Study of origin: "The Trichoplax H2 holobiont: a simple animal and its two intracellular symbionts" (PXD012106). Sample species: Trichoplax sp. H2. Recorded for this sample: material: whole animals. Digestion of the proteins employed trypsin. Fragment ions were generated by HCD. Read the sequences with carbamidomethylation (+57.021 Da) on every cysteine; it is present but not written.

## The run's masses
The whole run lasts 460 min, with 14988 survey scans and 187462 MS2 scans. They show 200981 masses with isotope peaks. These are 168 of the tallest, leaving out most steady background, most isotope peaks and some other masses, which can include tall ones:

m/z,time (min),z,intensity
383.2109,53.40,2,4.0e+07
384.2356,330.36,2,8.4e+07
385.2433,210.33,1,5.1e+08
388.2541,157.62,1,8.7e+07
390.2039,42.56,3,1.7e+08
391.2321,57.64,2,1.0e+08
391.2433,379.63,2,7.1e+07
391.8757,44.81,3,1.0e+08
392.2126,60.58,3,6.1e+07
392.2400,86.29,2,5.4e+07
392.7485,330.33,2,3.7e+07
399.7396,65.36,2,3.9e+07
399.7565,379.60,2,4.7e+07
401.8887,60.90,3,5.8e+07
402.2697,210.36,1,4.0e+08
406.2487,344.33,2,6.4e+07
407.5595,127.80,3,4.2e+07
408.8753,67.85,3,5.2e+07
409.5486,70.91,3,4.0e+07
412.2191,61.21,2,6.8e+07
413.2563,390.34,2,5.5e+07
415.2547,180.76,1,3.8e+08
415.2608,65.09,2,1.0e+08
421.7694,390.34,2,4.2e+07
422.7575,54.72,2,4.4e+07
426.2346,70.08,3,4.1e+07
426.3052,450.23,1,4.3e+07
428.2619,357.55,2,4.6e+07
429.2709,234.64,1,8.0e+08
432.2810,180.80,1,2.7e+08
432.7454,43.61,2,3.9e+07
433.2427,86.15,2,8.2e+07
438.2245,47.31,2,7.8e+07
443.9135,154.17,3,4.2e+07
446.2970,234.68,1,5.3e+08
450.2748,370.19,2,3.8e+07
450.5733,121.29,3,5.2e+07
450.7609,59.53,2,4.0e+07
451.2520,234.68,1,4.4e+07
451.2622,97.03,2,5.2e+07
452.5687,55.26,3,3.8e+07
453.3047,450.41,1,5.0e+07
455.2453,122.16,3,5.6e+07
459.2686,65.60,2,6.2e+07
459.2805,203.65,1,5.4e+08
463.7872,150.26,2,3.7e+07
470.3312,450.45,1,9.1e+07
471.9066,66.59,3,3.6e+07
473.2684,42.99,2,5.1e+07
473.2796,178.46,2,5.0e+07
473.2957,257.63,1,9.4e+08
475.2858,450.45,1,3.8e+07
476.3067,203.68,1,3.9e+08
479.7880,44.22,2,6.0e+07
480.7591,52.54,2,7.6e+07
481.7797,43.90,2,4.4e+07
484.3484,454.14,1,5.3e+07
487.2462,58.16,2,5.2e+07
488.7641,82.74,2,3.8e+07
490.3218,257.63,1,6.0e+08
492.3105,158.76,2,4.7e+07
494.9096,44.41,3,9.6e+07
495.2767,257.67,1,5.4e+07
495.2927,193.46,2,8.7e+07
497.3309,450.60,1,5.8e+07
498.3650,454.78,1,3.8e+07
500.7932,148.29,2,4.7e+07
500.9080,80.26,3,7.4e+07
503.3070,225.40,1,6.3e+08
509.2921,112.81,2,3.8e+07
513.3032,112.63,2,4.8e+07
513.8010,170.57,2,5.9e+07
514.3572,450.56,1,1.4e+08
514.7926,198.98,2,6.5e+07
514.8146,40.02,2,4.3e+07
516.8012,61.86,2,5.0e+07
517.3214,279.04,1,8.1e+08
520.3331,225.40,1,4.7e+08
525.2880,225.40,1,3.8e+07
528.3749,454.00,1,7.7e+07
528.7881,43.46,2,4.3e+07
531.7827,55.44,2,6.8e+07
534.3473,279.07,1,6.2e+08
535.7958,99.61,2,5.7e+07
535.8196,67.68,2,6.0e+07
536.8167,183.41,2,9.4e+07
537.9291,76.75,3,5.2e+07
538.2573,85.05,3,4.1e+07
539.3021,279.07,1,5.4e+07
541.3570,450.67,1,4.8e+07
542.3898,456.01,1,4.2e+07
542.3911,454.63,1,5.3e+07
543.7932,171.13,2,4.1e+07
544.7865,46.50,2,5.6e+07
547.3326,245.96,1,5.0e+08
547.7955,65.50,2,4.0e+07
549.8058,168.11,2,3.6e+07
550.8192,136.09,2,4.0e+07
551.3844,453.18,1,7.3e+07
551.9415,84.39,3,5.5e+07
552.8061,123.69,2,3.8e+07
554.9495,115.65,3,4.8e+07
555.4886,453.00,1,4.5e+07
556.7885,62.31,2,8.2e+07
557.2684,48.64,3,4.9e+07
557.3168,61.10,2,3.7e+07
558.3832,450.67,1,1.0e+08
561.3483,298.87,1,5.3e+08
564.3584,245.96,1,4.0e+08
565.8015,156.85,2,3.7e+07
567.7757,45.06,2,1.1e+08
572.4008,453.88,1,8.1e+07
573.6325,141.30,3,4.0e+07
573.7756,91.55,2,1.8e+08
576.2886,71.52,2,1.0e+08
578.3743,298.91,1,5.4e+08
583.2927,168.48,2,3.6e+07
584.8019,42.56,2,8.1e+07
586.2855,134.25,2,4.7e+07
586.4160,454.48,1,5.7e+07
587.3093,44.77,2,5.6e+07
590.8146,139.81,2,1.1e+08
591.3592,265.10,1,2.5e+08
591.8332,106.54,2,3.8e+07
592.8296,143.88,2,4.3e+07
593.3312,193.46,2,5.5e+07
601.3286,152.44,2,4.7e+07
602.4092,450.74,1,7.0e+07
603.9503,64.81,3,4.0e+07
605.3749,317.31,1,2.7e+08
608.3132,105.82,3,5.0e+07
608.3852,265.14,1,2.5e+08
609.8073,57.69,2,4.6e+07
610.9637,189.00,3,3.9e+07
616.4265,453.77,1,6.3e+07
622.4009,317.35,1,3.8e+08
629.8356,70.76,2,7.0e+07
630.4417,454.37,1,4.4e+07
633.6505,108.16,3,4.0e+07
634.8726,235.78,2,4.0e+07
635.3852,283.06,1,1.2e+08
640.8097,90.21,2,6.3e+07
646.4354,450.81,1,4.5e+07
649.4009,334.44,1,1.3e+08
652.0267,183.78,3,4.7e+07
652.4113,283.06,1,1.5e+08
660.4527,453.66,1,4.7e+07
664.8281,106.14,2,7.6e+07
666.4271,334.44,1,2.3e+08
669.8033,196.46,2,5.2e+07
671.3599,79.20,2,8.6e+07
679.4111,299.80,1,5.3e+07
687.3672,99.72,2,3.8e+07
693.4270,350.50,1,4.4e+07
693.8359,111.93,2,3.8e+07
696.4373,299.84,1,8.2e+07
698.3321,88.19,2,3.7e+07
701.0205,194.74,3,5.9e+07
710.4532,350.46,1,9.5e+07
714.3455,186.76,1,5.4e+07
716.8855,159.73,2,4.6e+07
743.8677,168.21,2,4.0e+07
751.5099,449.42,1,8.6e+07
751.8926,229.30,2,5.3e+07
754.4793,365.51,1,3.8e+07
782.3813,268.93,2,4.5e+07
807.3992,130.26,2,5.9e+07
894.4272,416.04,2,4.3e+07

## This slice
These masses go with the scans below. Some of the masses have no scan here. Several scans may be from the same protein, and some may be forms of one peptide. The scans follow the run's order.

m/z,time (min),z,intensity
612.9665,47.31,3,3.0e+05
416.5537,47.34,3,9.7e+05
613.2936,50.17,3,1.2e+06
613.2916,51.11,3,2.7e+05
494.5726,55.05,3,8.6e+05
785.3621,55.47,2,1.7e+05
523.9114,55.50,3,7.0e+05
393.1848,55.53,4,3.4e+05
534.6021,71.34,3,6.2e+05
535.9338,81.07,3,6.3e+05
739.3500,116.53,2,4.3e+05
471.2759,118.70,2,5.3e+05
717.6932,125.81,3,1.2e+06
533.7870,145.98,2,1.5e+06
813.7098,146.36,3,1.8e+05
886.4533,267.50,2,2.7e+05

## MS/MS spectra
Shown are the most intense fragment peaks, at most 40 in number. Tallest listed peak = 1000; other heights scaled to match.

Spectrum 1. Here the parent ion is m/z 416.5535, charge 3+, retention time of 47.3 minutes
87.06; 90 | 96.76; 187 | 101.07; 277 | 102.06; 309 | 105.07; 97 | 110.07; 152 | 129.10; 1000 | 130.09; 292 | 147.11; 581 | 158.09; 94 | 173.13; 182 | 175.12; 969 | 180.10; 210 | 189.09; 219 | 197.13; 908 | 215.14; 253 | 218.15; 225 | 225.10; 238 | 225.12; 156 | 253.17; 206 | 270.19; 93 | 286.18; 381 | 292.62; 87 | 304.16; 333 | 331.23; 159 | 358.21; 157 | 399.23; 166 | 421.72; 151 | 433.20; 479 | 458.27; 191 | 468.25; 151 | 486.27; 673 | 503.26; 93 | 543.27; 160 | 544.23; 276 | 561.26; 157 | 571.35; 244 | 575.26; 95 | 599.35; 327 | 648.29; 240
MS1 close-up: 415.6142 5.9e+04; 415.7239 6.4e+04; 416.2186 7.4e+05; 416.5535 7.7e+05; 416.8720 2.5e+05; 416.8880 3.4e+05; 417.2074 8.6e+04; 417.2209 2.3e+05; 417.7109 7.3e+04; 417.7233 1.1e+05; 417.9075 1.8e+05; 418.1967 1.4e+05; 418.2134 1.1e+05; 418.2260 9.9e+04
ID: LRESLSQEER via the M+1 peak
Match probability: 0.99
What each peak is:
- y1, 175.12
- b4, 486.27
- y3, 433.20
- y2, 304.16
- b5, 599.35
- immonium E, 102.06
- immonium Q, 101.07
- y4-NH3, 544.23
- y5, 648.29
- b2-NH3, 253.17
- a4, 458.27
- b3, 399.23
- y4, 561.26
- b4-H2O, 468.25
- y1-NH3, 158.09
- b2, 270.19

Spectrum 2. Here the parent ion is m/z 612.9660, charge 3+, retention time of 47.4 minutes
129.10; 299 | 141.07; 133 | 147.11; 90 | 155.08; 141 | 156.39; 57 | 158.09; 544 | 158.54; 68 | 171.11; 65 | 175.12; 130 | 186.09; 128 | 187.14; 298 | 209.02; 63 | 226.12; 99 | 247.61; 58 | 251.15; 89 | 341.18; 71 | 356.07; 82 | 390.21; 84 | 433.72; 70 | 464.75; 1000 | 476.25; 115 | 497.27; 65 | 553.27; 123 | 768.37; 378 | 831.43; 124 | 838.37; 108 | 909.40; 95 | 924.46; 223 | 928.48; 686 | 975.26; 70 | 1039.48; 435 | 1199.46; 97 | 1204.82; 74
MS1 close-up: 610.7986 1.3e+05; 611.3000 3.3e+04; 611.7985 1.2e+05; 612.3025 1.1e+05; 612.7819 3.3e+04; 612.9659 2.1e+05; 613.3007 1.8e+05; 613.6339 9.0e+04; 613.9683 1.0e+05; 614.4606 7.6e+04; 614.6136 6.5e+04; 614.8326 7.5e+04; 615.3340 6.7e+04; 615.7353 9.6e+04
ID: IHDNQETAPGAQVNGSAK
Match probability: 0.90
What each peak is:
- y10++, 464.75
- y10, 928.48
- y1-H2O, 129.10
- y9, 831.43
- y5, 476.25
- b7, 838.37
- int(APG), 226.12
- b8, 909.40
- y1, 147.11
- b2, 251.15

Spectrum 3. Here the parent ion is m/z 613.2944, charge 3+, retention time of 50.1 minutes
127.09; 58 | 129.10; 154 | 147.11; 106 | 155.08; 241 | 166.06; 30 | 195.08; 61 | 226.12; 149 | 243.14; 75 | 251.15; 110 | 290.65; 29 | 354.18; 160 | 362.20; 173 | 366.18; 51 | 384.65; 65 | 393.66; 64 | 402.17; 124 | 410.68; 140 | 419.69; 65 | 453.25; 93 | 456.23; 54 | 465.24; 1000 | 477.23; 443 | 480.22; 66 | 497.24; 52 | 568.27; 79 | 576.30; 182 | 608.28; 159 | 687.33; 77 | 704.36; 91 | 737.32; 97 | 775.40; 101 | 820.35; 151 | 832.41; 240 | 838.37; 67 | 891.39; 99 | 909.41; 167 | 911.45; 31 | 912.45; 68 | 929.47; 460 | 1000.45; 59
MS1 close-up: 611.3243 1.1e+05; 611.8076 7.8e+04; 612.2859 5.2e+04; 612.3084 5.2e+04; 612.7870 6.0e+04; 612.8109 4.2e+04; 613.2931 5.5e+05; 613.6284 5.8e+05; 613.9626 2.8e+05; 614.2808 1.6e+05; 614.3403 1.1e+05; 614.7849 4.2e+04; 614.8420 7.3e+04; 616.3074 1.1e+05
Compared with scan 2, this peptide measures about 0.99 Da heavier. Shared peaks include scan 2's b2, b7, b8 and y1. Moved by the same mass, divided by the ion's charge: that scan's y5 to 477.23, y9 to 832.41, y10 to 929.47, y10++ to 465.24.
ID: IHDNQETAPGAQVN[Deamidated]GSAK
Match probability: 0.99
What each peak is:
- y10++, 465.24
- y10, 929.47
- y5, 477.23
- int(PG), 155.08
- y9, 832.41
- y6, 576.30
- y4, 362.20
- b8, 909.41
- int(PGAQ), 354.18
- b5, 608.28
- y1-H2O, 129.10
- b7-H2O, 820.35
- int(APG), 226.12
- b7-H2O++, 410.68
- b2, 251.15
- y1, 147.11
- y8, 775.40
- b8-H2O, 891.39
- b6, 737.32
- int(PGAQV), 453.25
- y7, 704.36
- int(PGAQVN[Deamidated]), 568.27
- y7-NH3, 687.33
- b7, 838.37
- b4, 480.22
- b7++, 419.69
- int(PG-CO), 127.09
- y10-H2O++, 456.23
- b3, 366.18
- y10-H2O, 911.45

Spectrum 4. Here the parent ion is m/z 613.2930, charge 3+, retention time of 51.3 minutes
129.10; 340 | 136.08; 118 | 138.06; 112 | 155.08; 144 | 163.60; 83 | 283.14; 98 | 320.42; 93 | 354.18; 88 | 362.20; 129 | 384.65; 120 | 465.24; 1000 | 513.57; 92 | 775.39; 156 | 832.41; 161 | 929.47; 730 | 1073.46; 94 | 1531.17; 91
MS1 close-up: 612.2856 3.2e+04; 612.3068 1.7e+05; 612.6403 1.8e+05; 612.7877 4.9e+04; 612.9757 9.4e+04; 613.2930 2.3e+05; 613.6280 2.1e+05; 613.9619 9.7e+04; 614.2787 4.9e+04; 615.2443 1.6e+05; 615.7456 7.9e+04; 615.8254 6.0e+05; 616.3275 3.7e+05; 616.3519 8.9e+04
Same precursor as scan 3. Shared peaks include scan 3's y4, y8, y9, y10 and y10++.
ID: IHDNQETAPGAQVN[Deamidated]GSAK
Match probability: 0.60
What each peak is:
- y10++, 465.24
- y10, 929.47
- y1-H2O, 129.10
- y9, 832.41
- y8, 775.39
- int(PG), 155.08
- y4, 362.20

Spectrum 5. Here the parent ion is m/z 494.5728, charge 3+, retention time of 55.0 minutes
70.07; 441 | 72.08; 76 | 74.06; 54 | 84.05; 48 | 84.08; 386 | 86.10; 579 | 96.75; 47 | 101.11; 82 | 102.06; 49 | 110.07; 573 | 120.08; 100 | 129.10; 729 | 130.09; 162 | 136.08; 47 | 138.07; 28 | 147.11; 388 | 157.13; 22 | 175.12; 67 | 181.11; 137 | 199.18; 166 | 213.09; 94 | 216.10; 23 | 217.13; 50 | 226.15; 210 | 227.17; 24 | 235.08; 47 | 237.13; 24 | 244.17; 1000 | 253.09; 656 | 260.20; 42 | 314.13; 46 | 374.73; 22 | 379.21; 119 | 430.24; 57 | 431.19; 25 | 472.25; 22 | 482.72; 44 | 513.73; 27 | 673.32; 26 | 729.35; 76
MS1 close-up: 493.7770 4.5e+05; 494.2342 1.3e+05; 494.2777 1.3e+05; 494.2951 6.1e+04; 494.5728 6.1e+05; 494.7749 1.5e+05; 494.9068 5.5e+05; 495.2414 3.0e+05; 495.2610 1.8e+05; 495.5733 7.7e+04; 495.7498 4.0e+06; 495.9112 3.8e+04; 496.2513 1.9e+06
ID: HDPFADGGKTPDPK
Match probability: 0.90
What each peak is:
- y2, 244.17
- y1-H2O, 129.10
- b2, 253.09
- immonium H, 110.07
- immonium P, 70.07
- y1, 147.11
- immonium K-NH3, 84.08
- y2-H2O, 226.15
- y1-NH3, 130.09
- immonium F, 120.08
- int(DP), 213.09
- immonium K, 101.11
- y1++, 74.06
- b2-H2O, 235.08
- int(TPD), 314.13
- b10++, 513.73
- int(DPFA), 431.19

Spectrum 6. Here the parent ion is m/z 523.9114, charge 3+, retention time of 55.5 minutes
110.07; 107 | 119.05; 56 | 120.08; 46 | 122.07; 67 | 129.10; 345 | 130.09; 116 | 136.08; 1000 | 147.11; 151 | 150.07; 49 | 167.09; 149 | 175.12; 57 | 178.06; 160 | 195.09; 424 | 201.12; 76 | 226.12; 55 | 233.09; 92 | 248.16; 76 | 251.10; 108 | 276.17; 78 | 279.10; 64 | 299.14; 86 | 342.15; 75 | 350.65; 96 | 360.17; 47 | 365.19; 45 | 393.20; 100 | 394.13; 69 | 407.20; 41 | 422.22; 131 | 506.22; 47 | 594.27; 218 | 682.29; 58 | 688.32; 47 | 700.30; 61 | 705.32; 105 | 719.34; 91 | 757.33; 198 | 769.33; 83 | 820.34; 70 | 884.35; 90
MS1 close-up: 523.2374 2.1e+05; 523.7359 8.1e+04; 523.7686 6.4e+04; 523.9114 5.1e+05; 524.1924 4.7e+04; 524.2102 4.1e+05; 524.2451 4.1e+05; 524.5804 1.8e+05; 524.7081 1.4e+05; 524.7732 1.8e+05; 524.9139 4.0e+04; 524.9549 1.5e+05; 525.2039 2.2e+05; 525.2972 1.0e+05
ID: GHFDKDIYGDSSTK
Match probability: 0.99
What each peak is:
- immonium Y, 136.08
- b2, 195.09
- y1-H2O, 129.10
- y6, 594.27
- y7, 757.33
- y1, 147.11
- a2, 167.09
- y4, 422.22
- y1-NH3, 130.09
- immonium H, 110.07
- b6++, 350.65
- y2, 248.16
- b3, 342.15
- b6, 700.30
- b6-H2O, 682.29
- int(FDKD), 506.22
- y12++, 688.32
- immonium F, 120.08
- b7++, 407.20
Probable co-eluting peptide: YDDM[Oxidation]AASMK/2 at m/z 524.21, with b2 279.10, y3 365.19, b3 394.13, y7 769.33, y8 884.35

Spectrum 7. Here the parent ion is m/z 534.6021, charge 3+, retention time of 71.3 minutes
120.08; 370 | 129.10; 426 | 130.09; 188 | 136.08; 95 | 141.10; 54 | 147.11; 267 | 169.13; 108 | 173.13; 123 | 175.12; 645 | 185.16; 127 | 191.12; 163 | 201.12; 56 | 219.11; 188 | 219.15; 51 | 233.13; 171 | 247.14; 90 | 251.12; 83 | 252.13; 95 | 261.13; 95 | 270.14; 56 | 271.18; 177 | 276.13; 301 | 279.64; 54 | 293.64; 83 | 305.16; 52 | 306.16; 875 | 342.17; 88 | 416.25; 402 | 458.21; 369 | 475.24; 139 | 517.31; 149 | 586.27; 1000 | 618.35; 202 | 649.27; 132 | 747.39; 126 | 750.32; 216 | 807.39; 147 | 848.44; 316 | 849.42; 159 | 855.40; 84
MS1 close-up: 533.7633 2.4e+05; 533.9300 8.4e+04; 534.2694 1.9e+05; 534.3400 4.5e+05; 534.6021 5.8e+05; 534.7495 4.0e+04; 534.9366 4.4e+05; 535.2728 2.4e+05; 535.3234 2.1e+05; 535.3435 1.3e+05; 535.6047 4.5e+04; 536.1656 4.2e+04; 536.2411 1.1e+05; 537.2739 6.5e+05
ID: RWDQPATETTPTAK
Match probability: 0.99
What each peak is:
- b4, 586.27
- y1-H2O, 129.10
- y4, 416.25
- b3, 458.21
- y8, 848.44
- y1, 147.11
- y6, 618.35
- y1-NH3, 130.09
- y7, 747.39
- int(PAT-H2O), 252.13
- b5++, 342.17
- b7, 855.40
- b4++, 293.64
- y2-NH3, 201.12
- int(PAT), 270.14

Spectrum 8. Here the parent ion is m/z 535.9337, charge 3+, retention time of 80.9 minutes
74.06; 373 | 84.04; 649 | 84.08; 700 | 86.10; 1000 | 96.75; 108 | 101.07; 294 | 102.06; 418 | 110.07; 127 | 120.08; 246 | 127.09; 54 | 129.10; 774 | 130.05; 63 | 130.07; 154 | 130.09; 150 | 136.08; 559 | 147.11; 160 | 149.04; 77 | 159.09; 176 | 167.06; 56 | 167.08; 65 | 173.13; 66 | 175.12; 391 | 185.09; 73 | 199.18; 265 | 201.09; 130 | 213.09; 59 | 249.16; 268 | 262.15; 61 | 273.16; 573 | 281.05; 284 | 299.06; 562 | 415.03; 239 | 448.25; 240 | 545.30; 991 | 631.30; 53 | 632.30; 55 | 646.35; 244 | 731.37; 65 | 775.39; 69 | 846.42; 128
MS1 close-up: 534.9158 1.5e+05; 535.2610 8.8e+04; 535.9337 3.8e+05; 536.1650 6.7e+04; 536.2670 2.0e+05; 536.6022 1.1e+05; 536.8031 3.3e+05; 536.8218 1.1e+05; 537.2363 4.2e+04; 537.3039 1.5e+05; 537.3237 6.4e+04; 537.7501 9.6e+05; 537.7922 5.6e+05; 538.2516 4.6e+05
ID: KTSWEQAETPSVSR
Match probability: 0.99
What each peak is:
- y5, 545.30
- immonium K-NH3, 84.08
- immonium E-H2O, 84.04
- y5++, 273.16
- immonium E, 102.06
- y1, 175.12
- immonium T, 74.06
- immonium Q, 101.07
- y6, 646.35
- y4, 448.25
- immonium W, 159.09
- y8, 846.42
- y7, 775.39
- y2, 262.15
- b5, 632.30

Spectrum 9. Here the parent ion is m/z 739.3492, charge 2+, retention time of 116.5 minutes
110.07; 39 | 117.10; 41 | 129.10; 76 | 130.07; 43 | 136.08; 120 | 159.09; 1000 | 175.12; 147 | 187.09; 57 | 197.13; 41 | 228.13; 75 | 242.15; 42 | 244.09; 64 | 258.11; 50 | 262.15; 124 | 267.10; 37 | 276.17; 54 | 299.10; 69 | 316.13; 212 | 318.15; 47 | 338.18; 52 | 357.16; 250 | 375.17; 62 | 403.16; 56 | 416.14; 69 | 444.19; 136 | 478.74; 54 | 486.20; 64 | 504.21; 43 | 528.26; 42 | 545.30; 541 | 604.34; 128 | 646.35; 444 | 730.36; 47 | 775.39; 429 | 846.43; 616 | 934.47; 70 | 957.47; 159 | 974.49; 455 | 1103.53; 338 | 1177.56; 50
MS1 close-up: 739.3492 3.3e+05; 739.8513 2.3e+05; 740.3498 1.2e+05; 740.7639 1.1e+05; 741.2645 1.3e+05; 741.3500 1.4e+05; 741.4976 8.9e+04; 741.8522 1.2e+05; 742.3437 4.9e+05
Against scan 8, the neutral mass is about 128.10 Da lighter. Recurring here: that scan's y1, y2, y5, y6, y7 and y8. Shifted by that mass: that scan's b5 to 504.21 (b4 here).
ID: TSWEQAETPSVSR
Match probability: 0.99
What each peak is:
- immonium W, 159.09
- y8, 846.43
- y5, 545.30
- y9, 974.49
- y6, 646.35
- y7, 775.39
- y10, 1103.53
- b3-H2O, 357.16
- int(WE), 316.13
- y9-NH3, 957.47
- y1, 175.12
- int(WEQ), 444.19
- y2, 262.15
- b4-H2O, 486.20
- b3, 375.17
- int(SWE), 403.16
- y9-H2O++, 478.74
- int(EQ), 258.11
- b4, 504.21

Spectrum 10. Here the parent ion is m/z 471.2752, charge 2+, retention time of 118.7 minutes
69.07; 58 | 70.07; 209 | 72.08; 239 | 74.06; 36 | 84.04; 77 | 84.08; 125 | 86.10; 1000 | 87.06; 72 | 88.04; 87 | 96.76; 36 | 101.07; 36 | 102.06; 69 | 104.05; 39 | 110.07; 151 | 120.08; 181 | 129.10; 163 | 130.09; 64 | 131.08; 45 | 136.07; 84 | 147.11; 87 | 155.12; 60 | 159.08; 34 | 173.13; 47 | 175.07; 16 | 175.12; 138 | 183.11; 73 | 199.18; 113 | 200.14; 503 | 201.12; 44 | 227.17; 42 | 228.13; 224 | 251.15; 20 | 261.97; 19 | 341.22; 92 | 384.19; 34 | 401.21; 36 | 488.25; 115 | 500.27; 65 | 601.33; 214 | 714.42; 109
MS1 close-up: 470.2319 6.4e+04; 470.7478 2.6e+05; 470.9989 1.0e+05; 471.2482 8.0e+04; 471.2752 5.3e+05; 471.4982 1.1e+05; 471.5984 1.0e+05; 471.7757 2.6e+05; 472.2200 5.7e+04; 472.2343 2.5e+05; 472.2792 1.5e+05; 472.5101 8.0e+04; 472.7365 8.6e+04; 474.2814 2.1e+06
ID: NLIISPER
Match probability: 0.99
What each peak is:
- immonium L/I, 86.10
- a2, 200.14
- b2, 228.13
- y5, 601.33
- immonium P, 70.07
- y1, 175.12
- y4, 488.25
- int(LI-CO), 199.18
- y6, 714.42
- b3, 341.22
- immonium E-H2O, 84.04
- int(IS-H2O), 183.11
- a1, 87.06
- immonium E, 102.06
- int(IS-CO), 173.13
- int(IS), 201.12
- int(LI), 227.17
- y3, 401.21
- y3-NH3, 384.19

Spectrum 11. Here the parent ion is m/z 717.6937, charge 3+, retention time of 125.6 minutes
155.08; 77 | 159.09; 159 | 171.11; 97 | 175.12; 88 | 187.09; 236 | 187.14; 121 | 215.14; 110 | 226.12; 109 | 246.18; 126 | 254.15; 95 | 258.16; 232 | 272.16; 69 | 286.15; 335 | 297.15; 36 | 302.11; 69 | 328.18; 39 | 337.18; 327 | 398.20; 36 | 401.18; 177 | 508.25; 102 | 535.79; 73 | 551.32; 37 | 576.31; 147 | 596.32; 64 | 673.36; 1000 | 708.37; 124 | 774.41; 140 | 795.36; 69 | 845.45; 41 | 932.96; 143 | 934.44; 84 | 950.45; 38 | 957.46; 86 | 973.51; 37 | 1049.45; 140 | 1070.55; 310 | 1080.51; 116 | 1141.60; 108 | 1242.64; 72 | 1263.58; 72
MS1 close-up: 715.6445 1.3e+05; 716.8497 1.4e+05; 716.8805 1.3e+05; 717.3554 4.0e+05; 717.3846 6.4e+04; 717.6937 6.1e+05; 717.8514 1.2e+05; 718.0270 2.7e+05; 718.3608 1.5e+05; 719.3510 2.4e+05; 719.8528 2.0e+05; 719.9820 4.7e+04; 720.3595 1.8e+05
ID: VWDATPTHTAPGAATPGSVSAR via the M+1 peak
Match probability: 0.99
What each peak is:
- y7, 673.36
- b2, 286.15
- y7++, 337.18
- y12, 1070.55
- a2, 258.16
- b3, 401.18
- immonium W, 159.09
- y6, 576.31
- y20++, 932.96
- y8, 774.41
- b10, 1080.51
- int(APG), 226.12
- y13, 1141.60
- int(PTHTA), 508.25
- y1, 175.12
- int(PG), 155.08
- y12++, 535.79
- y14, 1242.64
- int(WD), 302.11
- y9, 845.45
- y7-H2O++, 328.18
- y11, 973.51
- int(PGAAT), 398.20
- int(APGA), 297.15

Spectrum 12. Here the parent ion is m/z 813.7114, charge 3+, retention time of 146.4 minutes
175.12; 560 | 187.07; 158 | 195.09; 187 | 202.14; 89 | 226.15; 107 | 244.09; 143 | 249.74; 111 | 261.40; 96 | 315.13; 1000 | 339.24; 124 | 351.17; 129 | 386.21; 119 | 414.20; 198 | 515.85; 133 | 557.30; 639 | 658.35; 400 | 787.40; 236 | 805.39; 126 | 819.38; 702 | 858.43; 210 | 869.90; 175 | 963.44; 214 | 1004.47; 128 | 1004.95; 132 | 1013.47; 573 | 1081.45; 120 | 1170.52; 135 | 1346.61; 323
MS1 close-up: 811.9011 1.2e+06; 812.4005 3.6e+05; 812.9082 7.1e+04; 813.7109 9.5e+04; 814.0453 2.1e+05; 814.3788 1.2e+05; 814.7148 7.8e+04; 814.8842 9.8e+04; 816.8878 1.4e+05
ID: ADQVTGETPGHGSSAWAETPGIDR
Match probability: 0.90
What each peak is:
- b3, 315.13
- y16++, 819.38
- y5, 557.30
- y20++, 1013.47
- y1, 175.12
- y6, 658.35
- y7, 787.40
- y8, 858.43
- b4, 414.20
- int(GH), 195.09
- y17++, 869.90
- b2, 187.07
- int(DQ), 244.09
- y20-NH3++, 1004.95
- y20-H2O++, 1004.47
- y3-NH3, 386.21

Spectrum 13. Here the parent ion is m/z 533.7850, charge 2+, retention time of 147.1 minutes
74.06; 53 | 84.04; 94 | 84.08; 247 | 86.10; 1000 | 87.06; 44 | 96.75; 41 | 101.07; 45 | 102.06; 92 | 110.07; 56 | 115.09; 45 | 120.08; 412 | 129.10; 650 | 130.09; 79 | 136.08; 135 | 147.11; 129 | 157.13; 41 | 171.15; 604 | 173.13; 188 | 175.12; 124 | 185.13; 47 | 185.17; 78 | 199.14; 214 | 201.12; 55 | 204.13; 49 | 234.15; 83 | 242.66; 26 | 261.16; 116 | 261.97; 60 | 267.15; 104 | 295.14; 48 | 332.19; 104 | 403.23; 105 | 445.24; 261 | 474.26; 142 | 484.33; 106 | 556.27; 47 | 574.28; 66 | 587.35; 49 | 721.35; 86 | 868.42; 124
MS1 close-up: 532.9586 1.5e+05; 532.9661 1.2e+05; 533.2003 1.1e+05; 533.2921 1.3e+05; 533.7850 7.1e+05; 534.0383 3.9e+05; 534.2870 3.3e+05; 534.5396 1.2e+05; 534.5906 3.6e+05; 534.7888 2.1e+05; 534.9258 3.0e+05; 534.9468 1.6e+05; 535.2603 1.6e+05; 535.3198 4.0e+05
ID: VVFFEPNSK
Match probability: 0.90
What each peak is:
- y1-H2O, 129.10
- a2, 171.15
- immonium F, 120.08
- y4, 445.24
- immonium K-NH3, 84.08
- b2, 199.14
- y1, 147.11
- y7, 868.42
- immonium E-H2O, 84.04
- immonium E, 102.06
- y6, 721.35
- y2, 234.15
- y1-NH3, 130.09
- y5, 574.28
- y5-H2O, 556.27
- immonium N, 87.06

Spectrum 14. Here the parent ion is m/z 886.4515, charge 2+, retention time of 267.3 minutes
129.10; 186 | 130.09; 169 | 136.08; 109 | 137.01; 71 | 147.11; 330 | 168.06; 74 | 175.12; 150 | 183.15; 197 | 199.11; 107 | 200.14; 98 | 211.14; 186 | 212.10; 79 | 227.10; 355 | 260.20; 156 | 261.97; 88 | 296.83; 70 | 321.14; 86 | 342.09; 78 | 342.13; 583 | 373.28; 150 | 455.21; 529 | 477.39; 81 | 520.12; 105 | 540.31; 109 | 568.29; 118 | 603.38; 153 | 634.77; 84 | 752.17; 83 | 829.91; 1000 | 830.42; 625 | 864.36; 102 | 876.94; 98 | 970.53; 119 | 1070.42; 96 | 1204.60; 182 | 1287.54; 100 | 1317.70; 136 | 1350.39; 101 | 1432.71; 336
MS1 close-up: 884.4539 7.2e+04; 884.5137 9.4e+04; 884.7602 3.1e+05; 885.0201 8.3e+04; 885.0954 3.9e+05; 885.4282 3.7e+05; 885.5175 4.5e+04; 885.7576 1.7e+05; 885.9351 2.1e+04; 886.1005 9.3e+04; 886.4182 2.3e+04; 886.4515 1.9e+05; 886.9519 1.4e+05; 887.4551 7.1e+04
ID: IPEDLGDNTDVTELLK
Match probability: 0.99
What each peak is:
- y15++, 829.91
- int(PED), 342.13
- b4, 455.21
- int(PE), 227.10
- y13, 1432.71
- y1, 147.11
- a2, 183.15
- y1-H2O, 129.10
- b2, 211.14
- y11, 1204.60
- y1-NH3, 130.09
- y2, 260.20
- y5, 603.38
- y3, 373.28
- y12, 1317.70
- b5, 568.29
- a5, 540.31
- int(PE-CO), 199.11

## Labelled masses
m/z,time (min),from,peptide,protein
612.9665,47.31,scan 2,IHDNQETAPGAQVNGSAK,Splicing factor 3B subunit 1 (B3RQX5)
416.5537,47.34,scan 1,LRESLSQEER via the M+1 peak,Transcription elongation regulator 1 (B3S3I9)
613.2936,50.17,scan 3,IHDNQETAPGAQVN[Deamidated]GSAK,Splicing factor 3B subunit 1 (B3RQX5)
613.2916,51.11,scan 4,IHDNQETAPGAQVN[Deamidated]GSAK (uncertain),"Splicing factor 3B subunit 1 (B3RQX5), if the peptide is right"
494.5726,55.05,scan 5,HDPFADGGKTPDPK,Splicing factor 3B subunit 1 (B3RQX5)
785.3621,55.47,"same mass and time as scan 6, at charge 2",GHFDKDIYGDSSTK,Splicing factor 3B subunit 1 (B3RQX5)
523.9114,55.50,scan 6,GHFDKDIYGDSSTK,Splicing factor 3B subunit 1 (B3RQX5)
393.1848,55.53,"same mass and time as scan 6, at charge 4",GHFDKDIYGDSSTK,Splicing factor 3B subunit 1 (B3RQX5)
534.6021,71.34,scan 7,RWDQPATETTPTAK,Splicing factor 3B subunit 1 (B3RQX5)
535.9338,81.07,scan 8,KTSWEQAETPSVSR,Splicing factor 3B subunit 1 (B3RQX5)
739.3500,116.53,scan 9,TSWEQAETPSVSR,Splicing factor 3B subunit 1 (B3RQX5)
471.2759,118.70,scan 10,NLIISPER,Splicing factor 3B subunit 1 (B3RQX5)
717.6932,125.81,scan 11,VWDATPTHTAPGAATPGSVSAR via the M+1 peak,Splicing factor 3B subunit 1 (B3RQX5)
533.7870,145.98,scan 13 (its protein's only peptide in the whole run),VVFFEPNSK,pantothenate kinase (B3SB80) (rests on one peptide)
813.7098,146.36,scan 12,ADQVTGETPGHGSSAWAETPGIDR,Splicing factor 3B subunit 1 (B3RQX5)
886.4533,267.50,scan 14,IPEDLGDNTDVTELLK,Transcription elongation regulator 1 (B3S3I9)

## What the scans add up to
- Scans 1 and 14: 2 peptides of Transcription elongation regulator 1 (TRIADDRAFT_10795, B3S3I9, Trichoplax adhaerens). These scans cover residues 120-135 and 202-211 of its 642 residues.
- Scans 2, 3, 5, 6, 7, 8, 9, 10, 11 and 12: 9 peptides of Splicing factor 3B subunit 1 (TRIADDRAFT_54034, B3RQX5, Trichoplax adhaerens). These scans cover residues 34-47, 119-140, 164-181, 188-215, 233-254 and 265-288 of its 1222 residues. Scan 4 may belong here too.